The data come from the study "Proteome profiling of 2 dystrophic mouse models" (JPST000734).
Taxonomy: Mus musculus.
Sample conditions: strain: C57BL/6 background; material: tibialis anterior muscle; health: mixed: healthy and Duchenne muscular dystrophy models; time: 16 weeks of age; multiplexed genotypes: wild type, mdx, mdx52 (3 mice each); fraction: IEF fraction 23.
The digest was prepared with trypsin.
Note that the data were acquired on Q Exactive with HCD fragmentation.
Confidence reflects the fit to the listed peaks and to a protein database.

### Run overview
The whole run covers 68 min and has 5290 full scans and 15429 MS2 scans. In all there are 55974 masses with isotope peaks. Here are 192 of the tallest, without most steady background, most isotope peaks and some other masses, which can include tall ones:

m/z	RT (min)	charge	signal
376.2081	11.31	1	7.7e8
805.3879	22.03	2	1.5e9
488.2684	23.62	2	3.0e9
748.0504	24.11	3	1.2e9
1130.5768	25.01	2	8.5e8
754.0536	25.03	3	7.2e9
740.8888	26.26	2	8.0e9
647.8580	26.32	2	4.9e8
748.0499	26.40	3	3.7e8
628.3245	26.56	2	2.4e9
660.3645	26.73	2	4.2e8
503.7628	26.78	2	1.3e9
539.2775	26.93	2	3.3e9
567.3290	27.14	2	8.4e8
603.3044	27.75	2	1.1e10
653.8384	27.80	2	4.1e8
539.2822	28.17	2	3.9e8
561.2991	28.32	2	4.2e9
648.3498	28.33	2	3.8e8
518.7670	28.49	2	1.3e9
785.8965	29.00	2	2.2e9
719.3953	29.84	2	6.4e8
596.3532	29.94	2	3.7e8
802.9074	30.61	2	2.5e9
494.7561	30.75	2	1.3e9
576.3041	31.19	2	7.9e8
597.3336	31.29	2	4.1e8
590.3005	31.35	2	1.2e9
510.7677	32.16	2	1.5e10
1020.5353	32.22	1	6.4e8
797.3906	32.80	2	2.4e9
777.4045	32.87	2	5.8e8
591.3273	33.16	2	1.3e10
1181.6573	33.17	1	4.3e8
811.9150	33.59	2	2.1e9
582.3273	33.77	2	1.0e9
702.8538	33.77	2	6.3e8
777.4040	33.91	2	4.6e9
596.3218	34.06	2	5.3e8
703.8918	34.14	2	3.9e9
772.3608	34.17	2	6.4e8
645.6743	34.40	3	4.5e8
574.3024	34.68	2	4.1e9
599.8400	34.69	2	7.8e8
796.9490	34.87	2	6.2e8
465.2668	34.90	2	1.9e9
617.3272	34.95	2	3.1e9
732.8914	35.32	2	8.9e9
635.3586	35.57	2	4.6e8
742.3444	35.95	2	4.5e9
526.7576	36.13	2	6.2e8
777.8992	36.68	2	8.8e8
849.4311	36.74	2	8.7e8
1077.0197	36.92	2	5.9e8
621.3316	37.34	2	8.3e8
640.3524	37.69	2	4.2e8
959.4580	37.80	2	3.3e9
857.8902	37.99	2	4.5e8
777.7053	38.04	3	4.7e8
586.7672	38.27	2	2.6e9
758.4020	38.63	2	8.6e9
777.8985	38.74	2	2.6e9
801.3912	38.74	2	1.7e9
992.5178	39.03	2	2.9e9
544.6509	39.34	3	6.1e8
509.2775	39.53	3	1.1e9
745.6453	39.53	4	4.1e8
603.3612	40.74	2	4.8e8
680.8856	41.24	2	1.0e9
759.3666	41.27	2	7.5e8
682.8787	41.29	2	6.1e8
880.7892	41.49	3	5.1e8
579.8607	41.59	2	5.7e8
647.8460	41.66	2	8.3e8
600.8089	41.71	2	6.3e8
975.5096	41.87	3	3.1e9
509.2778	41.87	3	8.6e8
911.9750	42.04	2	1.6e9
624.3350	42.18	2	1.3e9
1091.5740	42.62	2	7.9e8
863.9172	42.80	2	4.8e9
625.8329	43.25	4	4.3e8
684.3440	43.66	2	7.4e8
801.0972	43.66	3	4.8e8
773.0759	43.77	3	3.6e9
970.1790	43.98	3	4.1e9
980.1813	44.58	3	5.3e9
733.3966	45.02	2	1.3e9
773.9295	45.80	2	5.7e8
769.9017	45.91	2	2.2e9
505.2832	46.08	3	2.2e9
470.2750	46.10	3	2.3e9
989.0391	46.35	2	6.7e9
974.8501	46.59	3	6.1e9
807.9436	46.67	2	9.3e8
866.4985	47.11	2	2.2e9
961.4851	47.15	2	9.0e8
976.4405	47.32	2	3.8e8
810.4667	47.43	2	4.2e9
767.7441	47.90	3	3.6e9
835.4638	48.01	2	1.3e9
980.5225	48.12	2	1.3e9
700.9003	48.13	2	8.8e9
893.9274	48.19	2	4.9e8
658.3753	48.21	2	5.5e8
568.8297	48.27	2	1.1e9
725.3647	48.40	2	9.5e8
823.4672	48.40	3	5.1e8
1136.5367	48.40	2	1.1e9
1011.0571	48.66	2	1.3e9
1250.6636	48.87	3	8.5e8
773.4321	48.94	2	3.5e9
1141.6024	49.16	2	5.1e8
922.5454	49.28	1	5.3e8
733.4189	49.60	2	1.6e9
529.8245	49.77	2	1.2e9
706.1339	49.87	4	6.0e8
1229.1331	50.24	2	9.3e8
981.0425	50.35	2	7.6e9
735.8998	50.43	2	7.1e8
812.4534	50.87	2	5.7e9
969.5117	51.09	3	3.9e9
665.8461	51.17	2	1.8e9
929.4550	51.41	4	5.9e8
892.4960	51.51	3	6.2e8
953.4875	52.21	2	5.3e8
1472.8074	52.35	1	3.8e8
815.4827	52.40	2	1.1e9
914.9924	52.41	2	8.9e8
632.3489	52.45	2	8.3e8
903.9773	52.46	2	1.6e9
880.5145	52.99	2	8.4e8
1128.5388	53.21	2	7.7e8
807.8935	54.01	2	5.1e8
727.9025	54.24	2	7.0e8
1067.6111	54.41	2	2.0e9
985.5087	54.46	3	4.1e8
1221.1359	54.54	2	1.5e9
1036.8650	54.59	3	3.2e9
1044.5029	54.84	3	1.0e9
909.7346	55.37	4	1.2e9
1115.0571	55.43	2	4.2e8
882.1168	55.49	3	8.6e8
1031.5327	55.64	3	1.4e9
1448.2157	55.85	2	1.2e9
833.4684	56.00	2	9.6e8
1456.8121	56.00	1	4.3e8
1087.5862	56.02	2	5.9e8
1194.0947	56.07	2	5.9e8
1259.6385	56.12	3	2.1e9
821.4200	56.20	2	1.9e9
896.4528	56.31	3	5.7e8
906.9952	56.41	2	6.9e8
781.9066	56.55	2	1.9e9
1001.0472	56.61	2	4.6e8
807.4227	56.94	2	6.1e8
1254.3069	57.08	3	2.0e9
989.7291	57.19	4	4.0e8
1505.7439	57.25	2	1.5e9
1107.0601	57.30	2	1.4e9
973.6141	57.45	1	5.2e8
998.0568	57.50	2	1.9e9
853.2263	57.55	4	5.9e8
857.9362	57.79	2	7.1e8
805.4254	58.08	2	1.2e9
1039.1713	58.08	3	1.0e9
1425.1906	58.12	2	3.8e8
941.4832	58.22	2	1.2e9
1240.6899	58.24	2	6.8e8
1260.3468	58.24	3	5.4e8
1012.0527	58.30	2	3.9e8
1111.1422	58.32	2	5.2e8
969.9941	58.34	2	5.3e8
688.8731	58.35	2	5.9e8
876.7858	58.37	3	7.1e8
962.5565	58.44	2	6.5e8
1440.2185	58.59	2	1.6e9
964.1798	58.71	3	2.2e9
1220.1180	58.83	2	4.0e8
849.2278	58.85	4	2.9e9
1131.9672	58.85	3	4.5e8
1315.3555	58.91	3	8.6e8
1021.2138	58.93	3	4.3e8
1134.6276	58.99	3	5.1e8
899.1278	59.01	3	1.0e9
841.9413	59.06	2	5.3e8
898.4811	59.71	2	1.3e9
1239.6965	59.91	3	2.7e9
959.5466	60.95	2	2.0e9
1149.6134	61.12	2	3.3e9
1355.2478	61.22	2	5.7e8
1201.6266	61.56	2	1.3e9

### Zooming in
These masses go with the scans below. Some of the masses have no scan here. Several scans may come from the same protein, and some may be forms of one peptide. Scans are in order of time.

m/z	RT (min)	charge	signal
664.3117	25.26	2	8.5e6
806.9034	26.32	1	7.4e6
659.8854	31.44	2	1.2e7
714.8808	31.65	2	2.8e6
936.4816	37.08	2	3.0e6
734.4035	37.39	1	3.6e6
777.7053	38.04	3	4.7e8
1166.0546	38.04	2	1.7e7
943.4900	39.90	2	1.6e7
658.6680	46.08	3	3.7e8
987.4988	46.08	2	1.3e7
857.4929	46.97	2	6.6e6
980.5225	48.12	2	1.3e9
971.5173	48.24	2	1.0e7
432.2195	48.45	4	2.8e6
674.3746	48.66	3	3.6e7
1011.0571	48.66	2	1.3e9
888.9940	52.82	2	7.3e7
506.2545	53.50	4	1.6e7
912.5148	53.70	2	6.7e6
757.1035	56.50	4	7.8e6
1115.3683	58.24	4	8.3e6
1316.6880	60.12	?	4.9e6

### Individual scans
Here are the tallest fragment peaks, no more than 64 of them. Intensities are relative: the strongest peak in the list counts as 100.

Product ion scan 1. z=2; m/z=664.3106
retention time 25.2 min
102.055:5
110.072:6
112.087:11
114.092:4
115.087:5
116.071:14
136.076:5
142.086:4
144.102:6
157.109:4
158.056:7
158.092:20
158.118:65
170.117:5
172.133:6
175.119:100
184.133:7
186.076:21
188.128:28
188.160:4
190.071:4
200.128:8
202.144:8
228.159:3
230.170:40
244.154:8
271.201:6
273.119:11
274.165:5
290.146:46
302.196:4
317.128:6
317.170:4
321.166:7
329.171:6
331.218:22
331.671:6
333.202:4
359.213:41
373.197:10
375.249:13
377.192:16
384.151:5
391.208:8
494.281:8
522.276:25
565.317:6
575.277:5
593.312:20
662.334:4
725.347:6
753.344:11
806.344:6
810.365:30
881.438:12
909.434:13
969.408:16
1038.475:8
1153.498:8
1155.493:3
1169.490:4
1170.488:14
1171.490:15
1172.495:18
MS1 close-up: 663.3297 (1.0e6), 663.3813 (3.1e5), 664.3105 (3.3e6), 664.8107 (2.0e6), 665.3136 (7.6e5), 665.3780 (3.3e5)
Putative peptide: [TMT6plex]-EYAC[Carbamidomethyl]GVEDR
Est. probability: 0.99
Protein: Titin (Ttn, A2ASS6)
What each peak is: 102.055 -> immonium E, 112.087 -> immonium R-NH3, 136.076 -> immonium Y, 157.109 -> y1-H2O, 158.092 -> y1-NH3, 175.119 -> y1, 230.170 -> cleaved tag, 273.119 -> y2-NH3, 290.146 -> y2, 317.128 -> int(C[Carbamidomethyl]GV), 331.218 -> a1, 359.213 -> b1, 494.281 -> a2, 522.276 -> b2, 565.317 -> a3, 575.277 -> y5, 593.312 -> b3, 725.347 -> a4, 753.344 -> b4, 806.344 -> y7, 810.365 -> b5, 881.438 -> a6, 909.434 -> b6, 969.408 -> y8, 1038.475 -> b7, 1153.498 -> b8

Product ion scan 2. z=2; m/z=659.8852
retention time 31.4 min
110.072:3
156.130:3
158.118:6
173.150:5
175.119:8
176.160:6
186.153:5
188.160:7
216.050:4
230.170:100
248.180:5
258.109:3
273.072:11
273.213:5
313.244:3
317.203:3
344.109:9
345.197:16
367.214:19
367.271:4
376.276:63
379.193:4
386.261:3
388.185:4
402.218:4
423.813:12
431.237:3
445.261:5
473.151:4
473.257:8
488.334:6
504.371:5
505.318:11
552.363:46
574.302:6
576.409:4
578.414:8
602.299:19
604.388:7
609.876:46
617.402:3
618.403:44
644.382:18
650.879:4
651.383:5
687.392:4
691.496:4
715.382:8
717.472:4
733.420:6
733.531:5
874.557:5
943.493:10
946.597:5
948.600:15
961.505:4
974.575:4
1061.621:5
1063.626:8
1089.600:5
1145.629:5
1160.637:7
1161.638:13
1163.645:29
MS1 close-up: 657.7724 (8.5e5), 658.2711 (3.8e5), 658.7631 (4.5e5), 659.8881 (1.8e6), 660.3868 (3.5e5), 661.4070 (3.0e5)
Putative peptide: [TMT6plex]-DGAEIK[Succinyl]K[TMT6plex]
Est. probability: 0.90
Protein: Titin (Ttn, A2ASS6)
What each peak is: 230.170 -> cleaved tag, 258.109 -> int(GAE), 317.203 -> a1, 345.197 -> b1, 376.276 -> y1, 402.218 -> b2, 445.261 -> a3, 473.257 -> b3, 574.302 -> a4, 602.299 -> b4, 604.388 -> y2, 650.879 -> precursor-H2O++, 651.383 -> precursor-H2O++ isotope, 687.392 -> a5, 715.382 -> b5, 717.472 -> y3, 943.493 -> b6, 974.575 -> y6

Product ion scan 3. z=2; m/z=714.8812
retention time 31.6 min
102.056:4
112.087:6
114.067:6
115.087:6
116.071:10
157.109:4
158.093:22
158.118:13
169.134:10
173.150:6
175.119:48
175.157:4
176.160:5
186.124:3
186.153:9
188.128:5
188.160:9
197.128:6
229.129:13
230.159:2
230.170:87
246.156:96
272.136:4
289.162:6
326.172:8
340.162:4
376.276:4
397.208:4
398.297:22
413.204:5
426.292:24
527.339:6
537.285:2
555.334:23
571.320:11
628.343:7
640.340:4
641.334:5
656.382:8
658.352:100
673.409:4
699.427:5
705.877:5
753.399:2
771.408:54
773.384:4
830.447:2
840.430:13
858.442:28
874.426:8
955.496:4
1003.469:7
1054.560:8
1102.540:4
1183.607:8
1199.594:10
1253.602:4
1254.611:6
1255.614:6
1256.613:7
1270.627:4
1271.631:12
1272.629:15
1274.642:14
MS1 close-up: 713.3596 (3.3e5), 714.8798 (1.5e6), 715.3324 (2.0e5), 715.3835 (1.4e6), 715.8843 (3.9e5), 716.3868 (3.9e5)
Putative peptide: [TMT6plex]-PVETDSPVEAR
Est. probability: 0.99
Protein: Titin (Ttn, A2ASS6)
What each peak is: 102.056 -> immonium E, 112.087 -> immonium R-NH3, 157.109 -> y1-H2O, 158.093 -> y1-NH3, 169.134 -> int(PV-CO), 175.119 -> y1, 197.128 -> int(PV), 229.129 -> y2-NH3, 230.170 -> cleaved tag, 246.156 -> y2, 326.172 -> int(PVE), 397.208 -> int(PVEA), 398.297 -> a2, 413.204 -> int(SPVE), 426.292 -> b2, 527.339 -> a3, 555.334 -> b3, 571.320 -> y5, 640.340 -> y6-H2O, 656.382 -> b4, 658.352 -> y6, 705.877 -> precursor-H2O++, 753.399 -> b5-H2O, 771.408 -> b5, 773.384 -> y7, 830.447 -> a6, 840.430 -> b6-H2O, 858.442 -> b6, 874.426 -> y8, 955.496 -> b7, 1003.469 -> y9, 1054.560 -> b8, 1102.540 -> y10, 1183.607 -> b9

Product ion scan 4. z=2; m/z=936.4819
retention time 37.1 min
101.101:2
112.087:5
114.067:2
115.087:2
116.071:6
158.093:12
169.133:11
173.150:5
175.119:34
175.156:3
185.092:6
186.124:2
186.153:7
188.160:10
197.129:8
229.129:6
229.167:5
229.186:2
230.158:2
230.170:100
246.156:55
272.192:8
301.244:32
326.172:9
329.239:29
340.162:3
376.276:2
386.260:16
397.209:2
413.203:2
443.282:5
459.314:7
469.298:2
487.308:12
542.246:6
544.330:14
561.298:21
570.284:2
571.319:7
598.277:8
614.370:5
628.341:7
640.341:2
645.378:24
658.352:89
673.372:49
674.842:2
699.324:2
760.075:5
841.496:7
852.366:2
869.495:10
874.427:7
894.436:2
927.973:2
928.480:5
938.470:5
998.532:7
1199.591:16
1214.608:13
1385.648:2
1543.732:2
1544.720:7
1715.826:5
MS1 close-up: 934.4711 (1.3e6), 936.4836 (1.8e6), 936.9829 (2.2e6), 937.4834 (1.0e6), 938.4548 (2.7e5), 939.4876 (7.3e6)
Against scan 3, this peptide measures about 443.20 Da heavier. Recurring here: scan 3's y1, y2, y5, y6 and y8. Moved by the same mass: scan 3's b2 to 869.495 (b7 here), b3 to 998.532 (b8 here), b5 to 1214.608 (b10 here).
Putative peptide: [TMT6plex]-VGTGEPVETDSPVEAR
Est. probability: 0.99
Protein: Titin (Ttn, A2ASS6)
What each peak is: 112.087 -> immonium R-NH3, 158.093 -> y1-NH3, 169.133 -> int(PV-CO), 175.119 -> y1, 185.092 -> int(SP), 197.129 -> int(PV), 229.129 -> y2-NH3, 230.170 -> cleaved tag, 246.156 -> y2, 301.244 -> a1, 326.172 -> int(EPV), 329.239 -> b1, 386.260 -> b2, 397.209 -> int(PVEA), 413.203 -> int(SPVE), 459.314 -> a3, 469.298 -> b3-H2O, 487.308 -> b3, 542.246 -> int(PVETD), 544.330 -> b4, 571.319 -> y5, 640.341 -> y6-H2O, 645.378 -> a5, 658.352 -> y6, 673.372 -> b5, 841.496 -> a7, 869.495 -> b7, 874.427 -> y8, 927.973 -> precursor-NH3++, 928.480 -> precursor-NH3++ isotope, 998.532 -> b8, 1199.591 -> y11, 1214.608 -> b10, 1385.648 -> y13, 1543.732 -> y15

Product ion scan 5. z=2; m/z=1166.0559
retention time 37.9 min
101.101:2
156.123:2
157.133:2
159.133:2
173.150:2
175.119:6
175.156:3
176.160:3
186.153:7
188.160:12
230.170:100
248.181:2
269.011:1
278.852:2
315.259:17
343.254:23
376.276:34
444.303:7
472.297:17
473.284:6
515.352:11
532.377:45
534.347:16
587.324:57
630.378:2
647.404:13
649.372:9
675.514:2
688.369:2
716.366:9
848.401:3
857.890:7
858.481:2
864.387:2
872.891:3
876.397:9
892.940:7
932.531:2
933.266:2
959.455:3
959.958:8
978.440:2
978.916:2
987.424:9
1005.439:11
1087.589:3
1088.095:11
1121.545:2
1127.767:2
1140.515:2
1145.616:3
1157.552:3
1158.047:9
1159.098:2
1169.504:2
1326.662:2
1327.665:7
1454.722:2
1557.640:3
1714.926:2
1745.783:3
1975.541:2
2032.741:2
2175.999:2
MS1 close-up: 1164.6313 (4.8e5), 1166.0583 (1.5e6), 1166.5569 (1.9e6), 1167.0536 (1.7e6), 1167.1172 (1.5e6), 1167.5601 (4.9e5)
Putative peptide: [TMT6plex]-LEDEC[Carbamidomethyl]EYAC[Carbamidomethyl]GVEDRK[TMT6plex]
Est. probability: 0.99
Protein: Titin (Ttn, A2ASS6)
What each peak is: 230.170 -> cleaved tag, 315.259 -> a1, 343.254 -> b1, 376.276 -> y1, 444.303 -> a2, 472.297 -> b2, 515.352 -> y2-NH3, 532.377 -> y2, 587.324 -> b3, 630.378 -> y3-NH3, 647.404 -> y3, 688.369 -> a4, 716.366 -> b4, 848.401 -> a5, 858.481 -> y5-NH3, 864.387 -> y12-NH3++, 872.891 -> y12++, 876.397 -> b5, 932.531 -> y6, 987.424 -> b6-H2O, 1005.439 -> b6, 1326.662 -> y9

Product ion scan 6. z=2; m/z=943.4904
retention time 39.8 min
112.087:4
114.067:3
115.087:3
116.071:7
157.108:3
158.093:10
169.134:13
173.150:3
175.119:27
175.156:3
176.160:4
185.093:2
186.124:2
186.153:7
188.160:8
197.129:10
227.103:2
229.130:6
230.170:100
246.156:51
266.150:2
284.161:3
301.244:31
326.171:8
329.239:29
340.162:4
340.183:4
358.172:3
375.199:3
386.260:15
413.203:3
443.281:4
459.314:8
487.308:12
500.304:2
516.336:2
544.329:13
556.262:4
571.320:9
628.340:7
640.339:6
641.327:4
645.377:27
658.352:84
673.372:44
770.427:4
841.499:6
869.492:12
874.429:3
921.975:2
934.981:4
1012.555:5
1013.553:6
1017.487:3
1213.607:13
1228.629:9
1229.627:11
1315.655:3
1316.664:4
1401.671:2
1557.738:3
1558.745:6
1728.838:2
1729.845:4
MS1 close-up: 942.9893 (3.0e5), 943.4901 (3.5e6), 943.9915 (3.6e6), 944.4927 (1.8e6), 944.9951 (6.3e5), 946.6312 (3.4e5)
Relative to scan 4, this peptide measures about 14.02 Da heavier. Shared peaks include scan 4's b4, b5, b7, y1, y2, y5, y6 and y8. Shifted by that mass: scan 4's b8 to 1012.555, b10 to 1228.629, y11 to 1213.607, y15 to 1557.738.
Putative peptide: [TMT6plex]-VGTGEPVE[Methyl]TDSPVEAR
Est. probability: 0.90
Protein: Titin (Ttn, A2ASS6)
What each peak is: 112.087 -> immonium R-NH3, 157.108 -> y1-H2O, 158.093 -> y1-NH3, 169.134 -> int(PV-CO), 175.119 -> y1, 185.093 -> int(SP), 197.129 -> int(PV), 227.103 -> int(EP), 229.130 -> y2-NH3, 230.170 -> cleaved tag, 246.156 -> y2, 266.150 -> int(SPV-H2O), 284.161 -> int(SPV), 301.244 -> a1, 326.171 -> int(EPV), 329.239 -> b1, 358.172 -> y3-NH3, 375.199 -> y3, 386.260 -> b2, 413.203 -> int(SPVE), 459.314 -> a3, 487.308 -> b3, 516.336 -> a4, 544.329 -> b4, 556.262 -> int(PVE[Methyl]TD), 571.320 -> y5, 640.339 -> y6-H2O, 641.327 -> y6-NH3, 645.377 -> a5, 658.352 -> y6, 673.372 -> b5, 770.427 -> b6, 841.499 -> a7, 869.492 -> b7, 874.429 -> y8, 934.981 -> precursor-NH3++, 1012.555 -> b8, 1013.553 -> b8 isotope, 1017.487 -> y9, 1213.607 -> y11, 1228.629 -> b10, 1229.627 -> b10 isotope, 1315.655 -> b11, 1316.664 -> b11 isotope, 1557.738 -> y15

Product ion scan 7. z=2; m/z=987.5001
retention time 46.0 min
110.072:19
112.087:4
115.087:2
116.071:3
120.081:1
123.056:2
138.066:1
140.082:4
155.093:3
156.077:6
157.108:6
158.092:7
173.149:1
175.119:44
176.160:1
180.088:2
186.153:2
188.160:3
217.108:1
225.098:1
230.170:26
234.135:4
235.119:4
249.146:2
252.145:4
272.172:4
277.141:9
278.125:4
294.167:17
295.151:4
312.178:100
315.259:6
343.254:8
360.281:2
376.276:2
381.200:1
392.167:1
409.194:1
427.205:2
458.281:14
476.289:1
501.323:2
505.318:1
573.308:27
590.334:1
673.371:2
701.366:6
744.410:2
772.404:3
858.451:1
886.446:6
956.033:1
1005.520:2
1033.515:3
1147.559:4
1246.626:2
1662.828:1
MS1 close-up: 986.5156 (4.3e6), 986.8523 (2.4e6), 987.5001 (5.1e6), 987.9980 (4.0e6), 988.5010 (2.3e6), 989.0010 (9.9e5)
Putative peptide: [TMT6plex]-LDDQANFNVSLTN[Deamidated]HR
Est. probability: 0.99
Protein: Titin (Ttn, A2ASS6)
What each peak is: 110.072 -> immonium H, 112.087 -> immonium R-NH3, 120.081 -> immonium F, 157.108 -> y1-H2O, 158.092 -> y1-NH3, 175.119 -> y1, 230.170 -> cleaved tag, 294.167 -> y2-H2O, 295.151 -> y2-NH3, 312.178 -> y2, 315.259 -> a1, 343.254 -> b1, 409.194 -> y3-H2O, 427.205 -> y3, 458.281 -> b2, 573.308 -> b3, 673.371 -> a4, 701.366 -> b4, 744.410 -> a5, 772.404 -> b5, 858.451 -> a6, 886.446 -> b6, 1005.520 -> a7, 1033.515 -> b7, 1147.559 -> b8, 1246.626 -> b9, 1662.828 -> b13

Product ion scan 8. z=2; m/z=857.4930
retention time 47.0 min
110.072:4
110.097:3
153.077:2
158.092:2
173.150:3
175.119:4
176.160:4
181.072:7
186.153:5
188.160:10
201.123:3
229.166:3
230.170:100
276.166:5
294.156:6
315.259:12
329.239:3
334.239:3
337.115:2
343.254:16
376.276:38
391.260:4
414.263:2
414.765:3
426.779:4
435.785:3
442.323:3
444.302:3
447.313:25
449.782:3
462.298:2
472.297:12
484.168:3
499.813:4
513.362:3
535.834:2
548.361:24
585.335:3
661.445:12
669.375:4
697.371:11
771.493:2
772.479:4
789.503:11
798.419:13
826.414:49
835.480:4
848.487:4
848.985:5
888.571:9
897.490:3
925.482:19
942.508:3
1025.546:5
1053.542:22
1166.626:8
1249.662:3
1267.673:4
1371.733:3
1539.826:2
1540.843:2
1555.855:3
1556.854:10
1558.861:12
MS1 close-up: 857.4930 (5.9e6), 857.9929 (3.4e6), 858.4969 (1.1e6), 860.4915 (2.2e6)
Putative peptide: [TMT6plex]-LED[Dehydrated]AGEVQLTAK[TMT6plex]
Est. probability: 0.85
Protein: Titin (Ttn, A2ASS6)
What each peak is: 230.170 -> cleaved tag, 315.259 -> a1, 343.254 -> b1, 376.276 -> y1, 435.785 -> y6-H2O++, 444.302 -> a2, 447.313 -> y2, 472.297 -> b2, 548.361 -> y3, 661.445 -> y4, 669.375 -> a5, 697.371 -> b5, 771.493 -> y5-H2O, 772.479 -> y5-NH3, 789.503 -> y5, 798.419 -> a6, 826.414 -> b6, 848.487 -> precursor-H2O++, 848.985 -> precursor-NH3++, 888.571 -> y6, 897.490 -> a7, 925.482 -> b7, 1025.546 -> a8, 1053.542 -> b8, 1166.626 -> b9, 1249.662 -> b10-H2O, 1267.673 -> b10, 1371.733 -> y11

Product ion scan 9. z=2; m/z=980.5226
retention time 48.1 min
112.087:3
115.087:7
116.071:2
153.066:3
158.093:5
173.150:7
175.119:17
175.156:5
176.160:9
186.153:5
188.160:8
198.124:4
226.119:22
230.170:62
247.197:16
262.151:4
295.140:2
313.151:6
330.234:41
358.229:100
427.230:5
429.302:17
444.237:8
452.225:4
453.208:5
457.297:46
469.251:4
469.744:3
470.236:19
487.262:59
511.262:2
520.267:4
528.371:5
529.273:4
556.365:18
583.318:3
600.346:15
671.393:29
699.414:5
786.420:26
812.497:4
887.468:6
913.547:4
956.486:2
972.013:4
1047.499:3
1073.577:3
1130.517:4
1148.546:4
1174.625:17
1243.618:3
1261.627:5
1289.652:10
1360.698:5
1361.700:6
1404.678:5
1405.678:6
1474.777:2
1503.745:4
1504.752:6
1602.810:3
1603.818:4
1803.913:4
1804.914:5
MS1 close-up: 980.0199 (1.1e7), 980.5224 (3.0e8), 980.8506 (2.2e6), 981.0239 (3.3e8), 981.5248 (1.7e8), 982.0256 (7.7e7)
Putative peptide: [TMT6plex]-QVVDDTC[Carbamidomethyl]TLVIPQSR
Est. probability: 0.99
Protein: Titin (Ttn, A2ASS6)
What each peak is: 112.087 -> immonium R-NH3, 158.093 -> y1-NH3, 175.119 -> y1, 198.124 -> int(PQ-CO), 226.119 -> int(PQ), 230.170 -> cleaved tag, 262.151 -> y2, 295.140 -> int(PQS-H2O), 313.151 -> int(PQS), 330.234 -> a1, 358.229 -> b1, 429.302 -> a2, 457.297 -> b2, 469.251 -> y4-H2O, 470.236 -> y4-NH3, 487.262 -> y4, 528.371 -> a3, 556.365 -> b3, 583.318 -> y5-NH3, 600.346 -> y5, 671.393 -> b4, 699.414 -> y6, 786.420 -> b5, 812.497 -> y7, 887.468 -> b6, 913.547 -> y8, 972.013 -> precursor-NH3++, 1047.499 -> b7, 1073.577 -> y9, 1148.546 -> b8, 1174.625 -> y10, 1243.618 -> b9-H2O, 1261.627 -> b9, 1289.652 -> y11, 1360.698 -> b10, 1361.700 -> b10 isotope, 1404.678 -> y12, 1405.678 -> y12 isotope, 1503.745 -> y13, 1504.752 -> y13 isotope, 1602.810 -> y14, 1603.818 -> y14 isotope

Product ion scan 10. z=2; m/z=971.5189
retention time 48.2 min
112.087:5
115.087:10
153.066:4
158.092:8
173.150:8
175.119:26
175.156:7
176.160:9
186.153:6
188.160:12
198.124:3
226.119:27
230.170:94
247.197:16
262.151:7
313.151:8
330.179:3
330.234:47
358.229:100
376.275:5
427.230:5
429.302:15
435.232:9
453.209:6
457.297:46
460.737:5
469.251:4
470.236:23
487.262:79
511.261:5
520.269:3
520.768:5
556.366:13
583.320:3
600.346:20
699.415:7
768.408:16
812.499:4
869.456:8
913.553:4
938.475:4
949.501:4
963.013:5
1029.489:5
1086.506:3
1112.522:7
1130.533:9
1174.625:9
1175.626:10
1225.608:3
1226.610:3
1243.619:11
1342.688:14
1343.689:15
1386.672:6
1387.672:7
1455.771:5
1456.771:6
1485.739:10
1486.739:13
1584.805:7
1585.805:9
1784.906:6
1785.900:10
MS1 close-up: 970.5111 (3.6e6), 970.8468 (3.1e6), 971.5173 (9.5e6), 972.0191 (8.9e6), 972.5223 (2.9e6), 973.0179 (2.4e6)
Putative peptide: [TMT6plex]-QVVD[Dehydrated]DTC[Carbamidomethyl]TLVIPQSR
Est. probability: 0.45
Close rivals: [TMT6plex]-QVVDD[Dehydrated]TC[Carbamidomethyl]TLVIPQSR (0.45)
Protein: Titin (Ttn, A2ASS6)
What each peak is under the best match: 112.087 -> immonium R-NH3, 158.092 -> y1-NH3, 175.119 -> y1, 198.124 -> int(PQ-CO), 226.119 -> int(PQ), 230.170 -> cleaved tag, 262.151 -> y2, 313.151 -> int(PQS), 330.234 -> a1, 358.229 -> b1, 429.302 -> a2, 457.297 -> b2, 469.251 -> y4-H2O, 470.236 -> y4-NH3, 487.262 -> y4, 556.366 -> b3, 583.320 -> y5-NH3, 600.346 -> y5, 699.415 -> y6, 768.408 -> b5, 812.499 -> y7, 869.456 -> b6, 913.553 -> y8, 1029.489 -> b7, 1112.522 -> b8-H2O, 1130.533 -> b8, 1174.625 -> y10, 1175.626 -> y10 isotope, 1225.608 -> b9-H2O, 1226.610 -> b9-H2O isotope, 1243.619 -> b9, 1342.688 -> b10, 1343.689 -> b10 isotope, 1386.672 -> y12, 1387.672 -> y12 isotope, 1455.771 -> b11, 1456.771 -> b11 isotope, 1485.739 -> y13, 1486.739 -> y13 isotope, 1584.805 -> y14, 1585.805 -> y14 isotope

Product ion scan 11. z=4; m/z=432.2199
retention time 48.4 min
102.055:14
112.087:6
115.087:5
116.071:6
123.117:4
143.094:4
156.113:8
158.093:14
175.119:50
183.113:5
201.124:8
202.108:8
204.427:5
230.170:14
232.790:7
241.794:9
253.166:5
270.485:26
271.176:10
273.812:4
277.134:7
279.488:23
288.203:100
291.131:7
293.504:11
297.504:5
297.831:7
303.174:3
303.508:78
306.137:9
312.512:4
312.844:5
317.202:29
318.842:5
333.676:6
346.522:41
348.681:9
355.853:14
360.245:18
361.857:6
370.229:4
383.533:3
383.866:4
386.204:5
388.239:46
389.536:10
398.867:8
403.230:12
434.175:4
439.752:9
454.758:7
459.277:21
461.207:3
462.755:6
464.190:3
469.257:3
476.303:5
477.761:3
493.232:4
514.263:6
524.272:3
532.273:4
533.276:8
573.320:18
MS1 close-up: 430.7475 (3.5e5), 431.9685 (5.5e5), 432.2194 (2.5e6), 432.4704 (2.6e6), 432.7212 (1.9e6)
Putative peptide: [TMT6plex]-SAANLIVEEEDLR plus a calcium ion in place of two protons (+37.947 Da), site not determined
Est. probability: 0.90
Protein: Titin (Ttn, A2ASS6)
What each peak is: 102.055 -> immonium E, 112.087 -> immonium R-NH3, 158.093 -> y1-NH3, 175.119 -> y1, 230.170 -> cleaved tag, 271.176 -> y2-NH3, 288.203 -> y2, 317.202 -> b1, 360.245 -> a2, 370.229 -> b2-H2O, 386.204 -> y3-NH3, 388.239 -> b2, 403.230 -> y3, 459.277 -> b3, 464.190 -> y7++, 514.263 -> y4-H2O, 532.273 -> y4, 573.320 -> b4

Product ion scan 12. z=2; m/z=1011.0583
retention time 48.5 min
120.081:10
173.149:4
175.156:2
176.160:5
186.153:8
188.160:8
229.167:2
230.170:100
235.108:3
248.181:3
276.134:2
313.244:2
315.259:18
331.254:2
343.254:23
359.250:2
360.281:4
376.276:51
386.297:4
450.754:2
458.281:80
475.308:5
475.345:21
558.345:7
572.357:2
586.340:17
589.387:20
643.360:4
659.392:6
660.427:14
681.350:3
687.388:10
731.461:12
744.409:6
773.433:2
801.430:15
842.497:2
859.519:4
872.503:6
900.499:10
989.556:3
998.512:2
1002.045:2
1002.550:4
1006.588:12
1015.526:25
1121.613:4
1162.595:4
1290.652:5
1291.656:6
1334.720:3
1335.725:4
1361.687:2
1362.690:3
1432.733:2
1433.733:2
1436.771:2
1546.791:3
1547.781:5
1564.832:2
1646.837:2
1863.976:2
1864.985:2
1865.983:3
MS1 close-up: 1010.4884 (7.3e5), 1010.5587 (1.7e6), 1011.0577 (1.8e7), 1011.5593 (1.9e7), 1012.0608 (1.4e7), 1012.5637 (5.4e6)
Putative peptide: [TMT6plex]-LDQTGGVDFQAANVK[TMT6plex]
Est. probability: 0.99
Protein: Titin (Ttn, A2ASS6)
What each peak is: 120.081 -> immonium F, 230.170 -> cleaved tag, 276.134 -> int(FQ), 315.259 -> a1, 343.254 -> b1, 359.250 -> y1-NH3, 376.276 -> y1, 458.281 -> b2, 475.345 -> y2, 558.345 -> a3, 572.357 -> y3-NH3, 586.340 -> b3, 589.387 -> y3, 659.392 -> a4, 660.427 -> y4, 687.388 -> b4, 731.461 -> y5, 744.409 -> b5, 773.433 -> a6, 801.430 -> b6, 842.497 -> y6-NH3, 859.519 -> y6, 872.503 -> a7, 900.499 -> b7, 989.556 -> y7-NH3, 1002.045 -> precursor-H2O++, 1002.550 -> precursor-NH3++, 1006.588 -> y7, 1015.526 -> b8, 1121.613 -> y8, 1162.595 -> b9, 1290.652 -> b10, 1291.656 -> b10 isotope, 1334.720 -> y11, 1335.725 -> y11 isotope, 1361.687 -> b11, 1362.690 -> b11 isotope, 1432.733 -> b12, 1433.733 -> b12 isotope

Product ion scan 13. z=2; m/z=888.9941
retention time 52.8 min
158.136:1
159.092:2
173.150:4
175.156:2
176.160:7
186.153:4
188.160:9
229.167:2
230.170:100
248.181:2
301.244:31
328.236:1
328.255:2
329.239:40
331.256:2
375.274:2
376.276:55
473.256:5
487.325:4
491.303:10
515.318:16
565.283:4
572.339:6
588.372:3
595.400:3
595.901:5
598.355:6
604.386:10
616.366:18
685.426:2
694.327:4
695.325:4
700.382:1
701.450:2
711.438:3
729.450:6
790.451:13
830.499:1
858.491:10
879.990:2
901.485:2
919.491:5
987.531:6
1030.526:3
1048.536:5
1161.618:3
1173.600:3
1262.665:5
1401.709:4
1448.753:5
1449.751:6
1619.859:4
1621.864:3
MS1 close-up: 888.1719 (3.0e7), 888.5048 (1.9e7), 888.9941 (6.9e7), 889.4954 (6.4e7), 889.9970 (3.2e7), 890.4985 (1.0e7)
Putative peptide: [TMT6plex]-VWTIEEGELDK[TMT6plex]
Est. probability: 0.99
Protein: Titin (Ttn, A2ASS6)
What each peak is: 159.092 -> immonium W, 230.170 -> cleaved tag, 301.244 -> a1, 329.239 -> b1, 376.276 -> y1, 487.325 -> a2, 491.303 -> y2, 515.318 -> b2, 588.372 -> a3, 598.355 -> b3-H2O, 604.386 -> y3, 616.366 -> b3, 701.450 -> a4, 711.438 -> b4-H2O, 729.450 -> b4, 790.451 -> y5, 830.499 -> a5, 858.491 -> b5, 879.990 -> precursor-H2O++, 901.485 -> y6-H2O, 919.491 -> y6, 987.531 -> b6, 1030.526 -> y7-H2O, 1048.536 -> y7, 1161.618 -> y8, 1173.600 -> b8, 1262.665 -> y9, 1401.709 -> b10, 1448.753 -> y10, 1449.751 -> y10 isotope

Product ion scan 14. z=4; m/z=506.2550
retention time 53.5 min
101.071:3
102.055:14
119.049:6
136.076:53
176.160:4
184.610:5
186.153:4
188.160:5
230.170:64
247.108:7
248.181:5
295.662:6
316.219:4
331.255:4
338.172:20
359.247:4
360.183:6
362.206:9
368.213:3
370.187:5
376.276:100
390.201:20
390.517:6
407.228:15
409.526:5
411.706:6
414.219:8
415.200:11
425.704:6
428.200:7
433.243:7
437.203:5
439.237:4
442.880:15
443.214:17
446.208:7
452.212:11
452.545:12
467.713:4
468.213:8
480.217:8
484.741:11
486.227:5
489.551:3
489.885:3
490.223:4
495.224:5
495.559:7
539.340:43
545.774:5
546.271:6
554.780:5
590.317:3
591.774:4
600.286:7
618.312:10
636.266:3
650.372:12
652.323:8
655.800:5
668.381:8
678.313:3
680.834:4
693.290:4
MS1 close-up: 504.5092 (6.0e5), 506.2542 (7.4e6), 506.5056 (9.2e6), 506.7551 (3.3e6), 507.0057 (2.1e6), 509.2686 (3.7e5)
Putative peptide: [TMT6plex]-C[Carbamidomethyl]DITGLIEGQEYK[TMT6plex] and a calcium ion in place of two protons (+37.947 Da), position not fixed by the fragments
Est. probability: 0.90
Protein: Titin (Ttn, A2ASS6)
What each peak is: 101.071 -> immonium Q, 102.055 -> immonium E, 136.076 -> immonium Y, 230.170 -> cleaved tag, 359.247 -> y1-NH3, 362.206 -> a1, 376.276 -> y1, 390.201 -> b1, 539.340 -> y2, 590.317 -> a3, 618.312 -> b3, 650.372 -> y3-H2O, 652.323 -> y9++, 668.381 -> y3

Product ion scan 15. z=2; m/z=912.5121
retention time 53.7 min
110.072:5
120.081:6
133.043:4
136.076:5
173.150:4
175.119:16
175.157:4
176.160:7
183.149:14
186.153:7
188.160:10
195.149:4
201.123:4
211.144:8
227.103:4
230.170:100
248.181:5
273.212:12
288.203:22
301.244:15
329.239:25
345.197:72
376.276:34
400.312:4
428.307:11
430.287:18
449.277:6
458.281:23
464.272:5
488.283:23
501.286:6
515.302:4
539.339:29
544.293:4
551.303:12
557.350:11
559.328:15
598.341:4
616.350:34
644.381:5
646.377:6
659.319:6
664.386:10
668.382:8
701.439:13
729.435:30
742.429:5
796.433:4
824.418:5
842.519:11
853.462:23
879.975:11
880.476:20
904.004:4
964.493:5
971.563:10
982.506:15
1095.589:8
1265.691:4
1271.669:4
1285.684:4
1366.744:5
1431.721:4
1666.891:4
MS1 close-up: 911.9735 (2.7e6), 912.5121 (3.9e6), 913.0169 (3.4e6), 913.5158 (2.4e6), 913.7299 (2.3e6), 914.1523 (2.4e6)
Against scan 14, the neutral mass is about 197.98 Da lighter. Shared peaks include scan 14's y1, y2 and y3.
Putative peptide: [TMT6plex]-DITGLIEGQEYK[TMT6plex]
Est. probability: 0.99
Protein: Titin (Ttn, A2ASS6)
What each peak is: 136.076 -> immonium Y, 230.170 -> cleaved tag, 345.197 -> b1, 376.276 -> y1, 430.287 -> a2, 458.281 -> b2, 539.339 -> y2, 559.328 -> b3, 598.341 -> b4-H2O, 616.350 -> b4, 668.382 -> y3, 701.439 -> a5, 729.435 -> b5, 796.433 -> y4, 842.519 -> b6, 853.462 -> y5, 904.004 -> precursor-NH3++, 964.493 -> y6-H2O, 971.563 -> b7, 982.506 -> y6, 1095.589 -> y7, 1265.691 -> y9, 1285.684 -> b10, 1366.744 -> y10, 1431.721 -> b11-NH3

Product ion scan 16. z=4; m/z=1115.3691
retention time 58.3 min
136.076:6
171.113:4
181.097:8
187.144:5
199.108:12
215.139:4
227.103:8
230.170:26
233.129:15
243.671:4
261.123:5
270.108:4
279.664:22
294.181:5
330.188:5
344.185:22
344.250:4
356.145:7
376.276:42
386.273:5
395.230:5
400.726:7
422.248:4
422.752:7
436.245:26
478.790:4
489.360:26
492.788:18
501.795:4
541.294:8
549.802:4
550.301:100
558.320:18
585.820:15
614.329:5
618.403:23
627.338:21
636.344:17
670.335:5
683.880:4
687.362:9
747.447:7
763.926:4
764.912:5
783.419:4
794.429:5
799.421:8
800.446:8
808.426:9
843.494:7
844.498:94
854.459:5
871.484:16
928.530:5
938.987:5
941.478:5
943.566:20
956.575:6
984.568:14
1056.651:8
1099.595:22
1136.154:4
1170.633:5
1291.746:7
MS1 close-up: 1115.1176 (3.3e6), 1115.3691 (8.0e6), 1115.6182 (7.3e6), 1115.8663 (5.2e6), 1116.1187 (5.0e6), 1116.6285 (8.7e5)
Putative peptide: [TMT6plex]-RGDEIALDATISGSPYPTITWIK[TMT6plex]DENVIVPEEIK[TMT6plex] via the M+1 peak
Est. probability: 0.99
Protein: Titin (Ttn, A2ASS6)
What each peak is: 136.076 -> immonium Y, 171.113 -> int(PT-CO), 181.097 -> int(PT-H2O), 187.144 -> int(TI-CO), 199.108 -> int(PT), 215.139 -> int(TI), 227.103 -> int(PE), 230.170 -> cleaved tag, 233.129 -> int(PY-CO), 261.123 -> int(PY), 279.664 -> b3++, 344.185 -> b4++, 356.145 -> int(PEE), 376.276 -> y1, 386.273 -> b1, 400.726 -> b5++, 422.752 -> y5++, 436.245 -> b6++, 489.360 -> y2, 492.788 -> b7++, 541.294 -> b3-NH3, 550.301 -> b8++, 558.320 -> b3, 585.820 -> b9++, 618.403 -> y3, 627.338 -> b10-H2O++, 636.344 -> b10++, 670.335 -> b4-NH3, 683.880 -> b11-H2O++, 687.362 -> b4, 747.447 -> y4, 764.912 -> b13++, 783.419 -> b5-NH3, 799.421 -> b14-H2O++, 800.446 -> b5, 808.426 -> b14++, 843.494 -> a6, 844.498 -> y5, 854.459 -> b6-NH3, 871.484 -> b6, 943.566 -> y6, 956.575 -> a7, 984.568 -> b7, 1056.651 -> y7, 1099.595 -> b8, 1136.154 -> y15++, 1170.633 -> b9, 1291.746 -> y18++

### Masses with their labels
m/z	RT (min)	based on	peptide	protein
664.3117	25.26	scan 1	[TMT6plex]-EYAC[Carbamidomethyl]GVEDR	Ttn
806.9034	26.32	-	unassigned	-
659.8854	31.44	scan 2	[TMT6plex]-DGAEIK[Succinyl]K[TMT6plex]	Ttn
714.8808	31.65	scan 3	[TMT6plex]-PVETDSPVEAR	Ttn
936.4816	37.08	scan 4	[TMT6plex]-VGTGEPVETDSPVEAR	Ttn
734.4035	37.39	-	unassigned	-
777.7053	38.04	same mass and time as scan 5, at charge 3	[TMT6plex]-LEDEC[Carbamidomethyl]EYAC[Carbamidomethyl]GVEDRK[TMT6plex]	Ttn
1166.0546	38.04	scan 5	[TMT6plex]-LEDEC[Carbamidomethyl]EYAC[Carbamidomethyl]GVEDRK[TMT6plex]	Ttn
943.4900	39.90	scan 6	[TMT6plex]-VGTGEPVE[Methyl]TDSPVEAR	Ttn
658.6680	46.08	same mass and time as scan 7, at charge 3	[TMT6plex]-LDDQANFNVSLTN[Deamidated]HR	Ttn
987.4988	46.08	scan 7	[TMT6plex]-LDDQANFNVSLTN[Deamidated]HR	Ttn
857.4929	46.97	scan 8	[TMT6plex]-LED[Dehydrated]AGEVQLTAK[TMT6plex]	Ttn
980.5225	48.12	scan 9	[TMT6plex]-QVVDDTC[Carbamidomethyl]TLVIPQSR	Ttn
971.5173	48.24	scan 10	[TMT6plex]-QVVD[Dehydrated]DTC[Carbamidomethyl]TLVIPQSR (site uncertain)	Ttn
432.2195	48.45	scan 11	[TMT6plex]-SAANLIVEEEDLR with a calcium ion in place of two protons (+37.947 Da); the site is not settled	Ttn
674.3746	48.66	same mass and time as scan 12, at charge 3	[TMT6plex]-LDQTGGVDFQAANVK[TMT6plex]	Ttn
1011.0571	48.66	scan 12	[TMT6plex]-LDQTGGVDFQAANVK[TMT6plex]	Ttn
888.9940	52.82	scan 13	[TMT6plex]-VWTIEEGELDK[TMT6plex]	Ttn
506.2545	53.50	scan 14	[TMT6plex]-C[Carbamidomethyl]DITGLIEGQEYK[TMT6plex] + a calcium ion in place of two protons (+37.947 Da) (site open)	Ttn
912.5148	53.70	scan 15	[TMT6plex]-DITGLIEGQEYK[TMT6plex]	Ttn
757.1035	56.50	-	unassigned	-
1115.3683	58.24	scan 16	[TMT6plex]-RGDEIALDATISGSPYPTITWIK[TMT6plex]DENVIVPEEIK[TMT6plex] via the M+1 peak	Ttn
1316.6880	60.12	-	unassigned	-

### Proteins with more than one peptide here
- Scans 1, 2, 3, 4, 5, 6, 7, 8, 9, 10, 11, 12, 13, 14, 15 and 16: 14 peptides of Titin (Ttn, A2ASS6). These scans cover residues 13959-13973, 14048-14059, 14198-14204, 14492-14506, 14512-14524, 14675-14689, 14959-14974, 16482-16515, 16926-16936, 17043-17055 and 17962-17976 of its 35213 residues.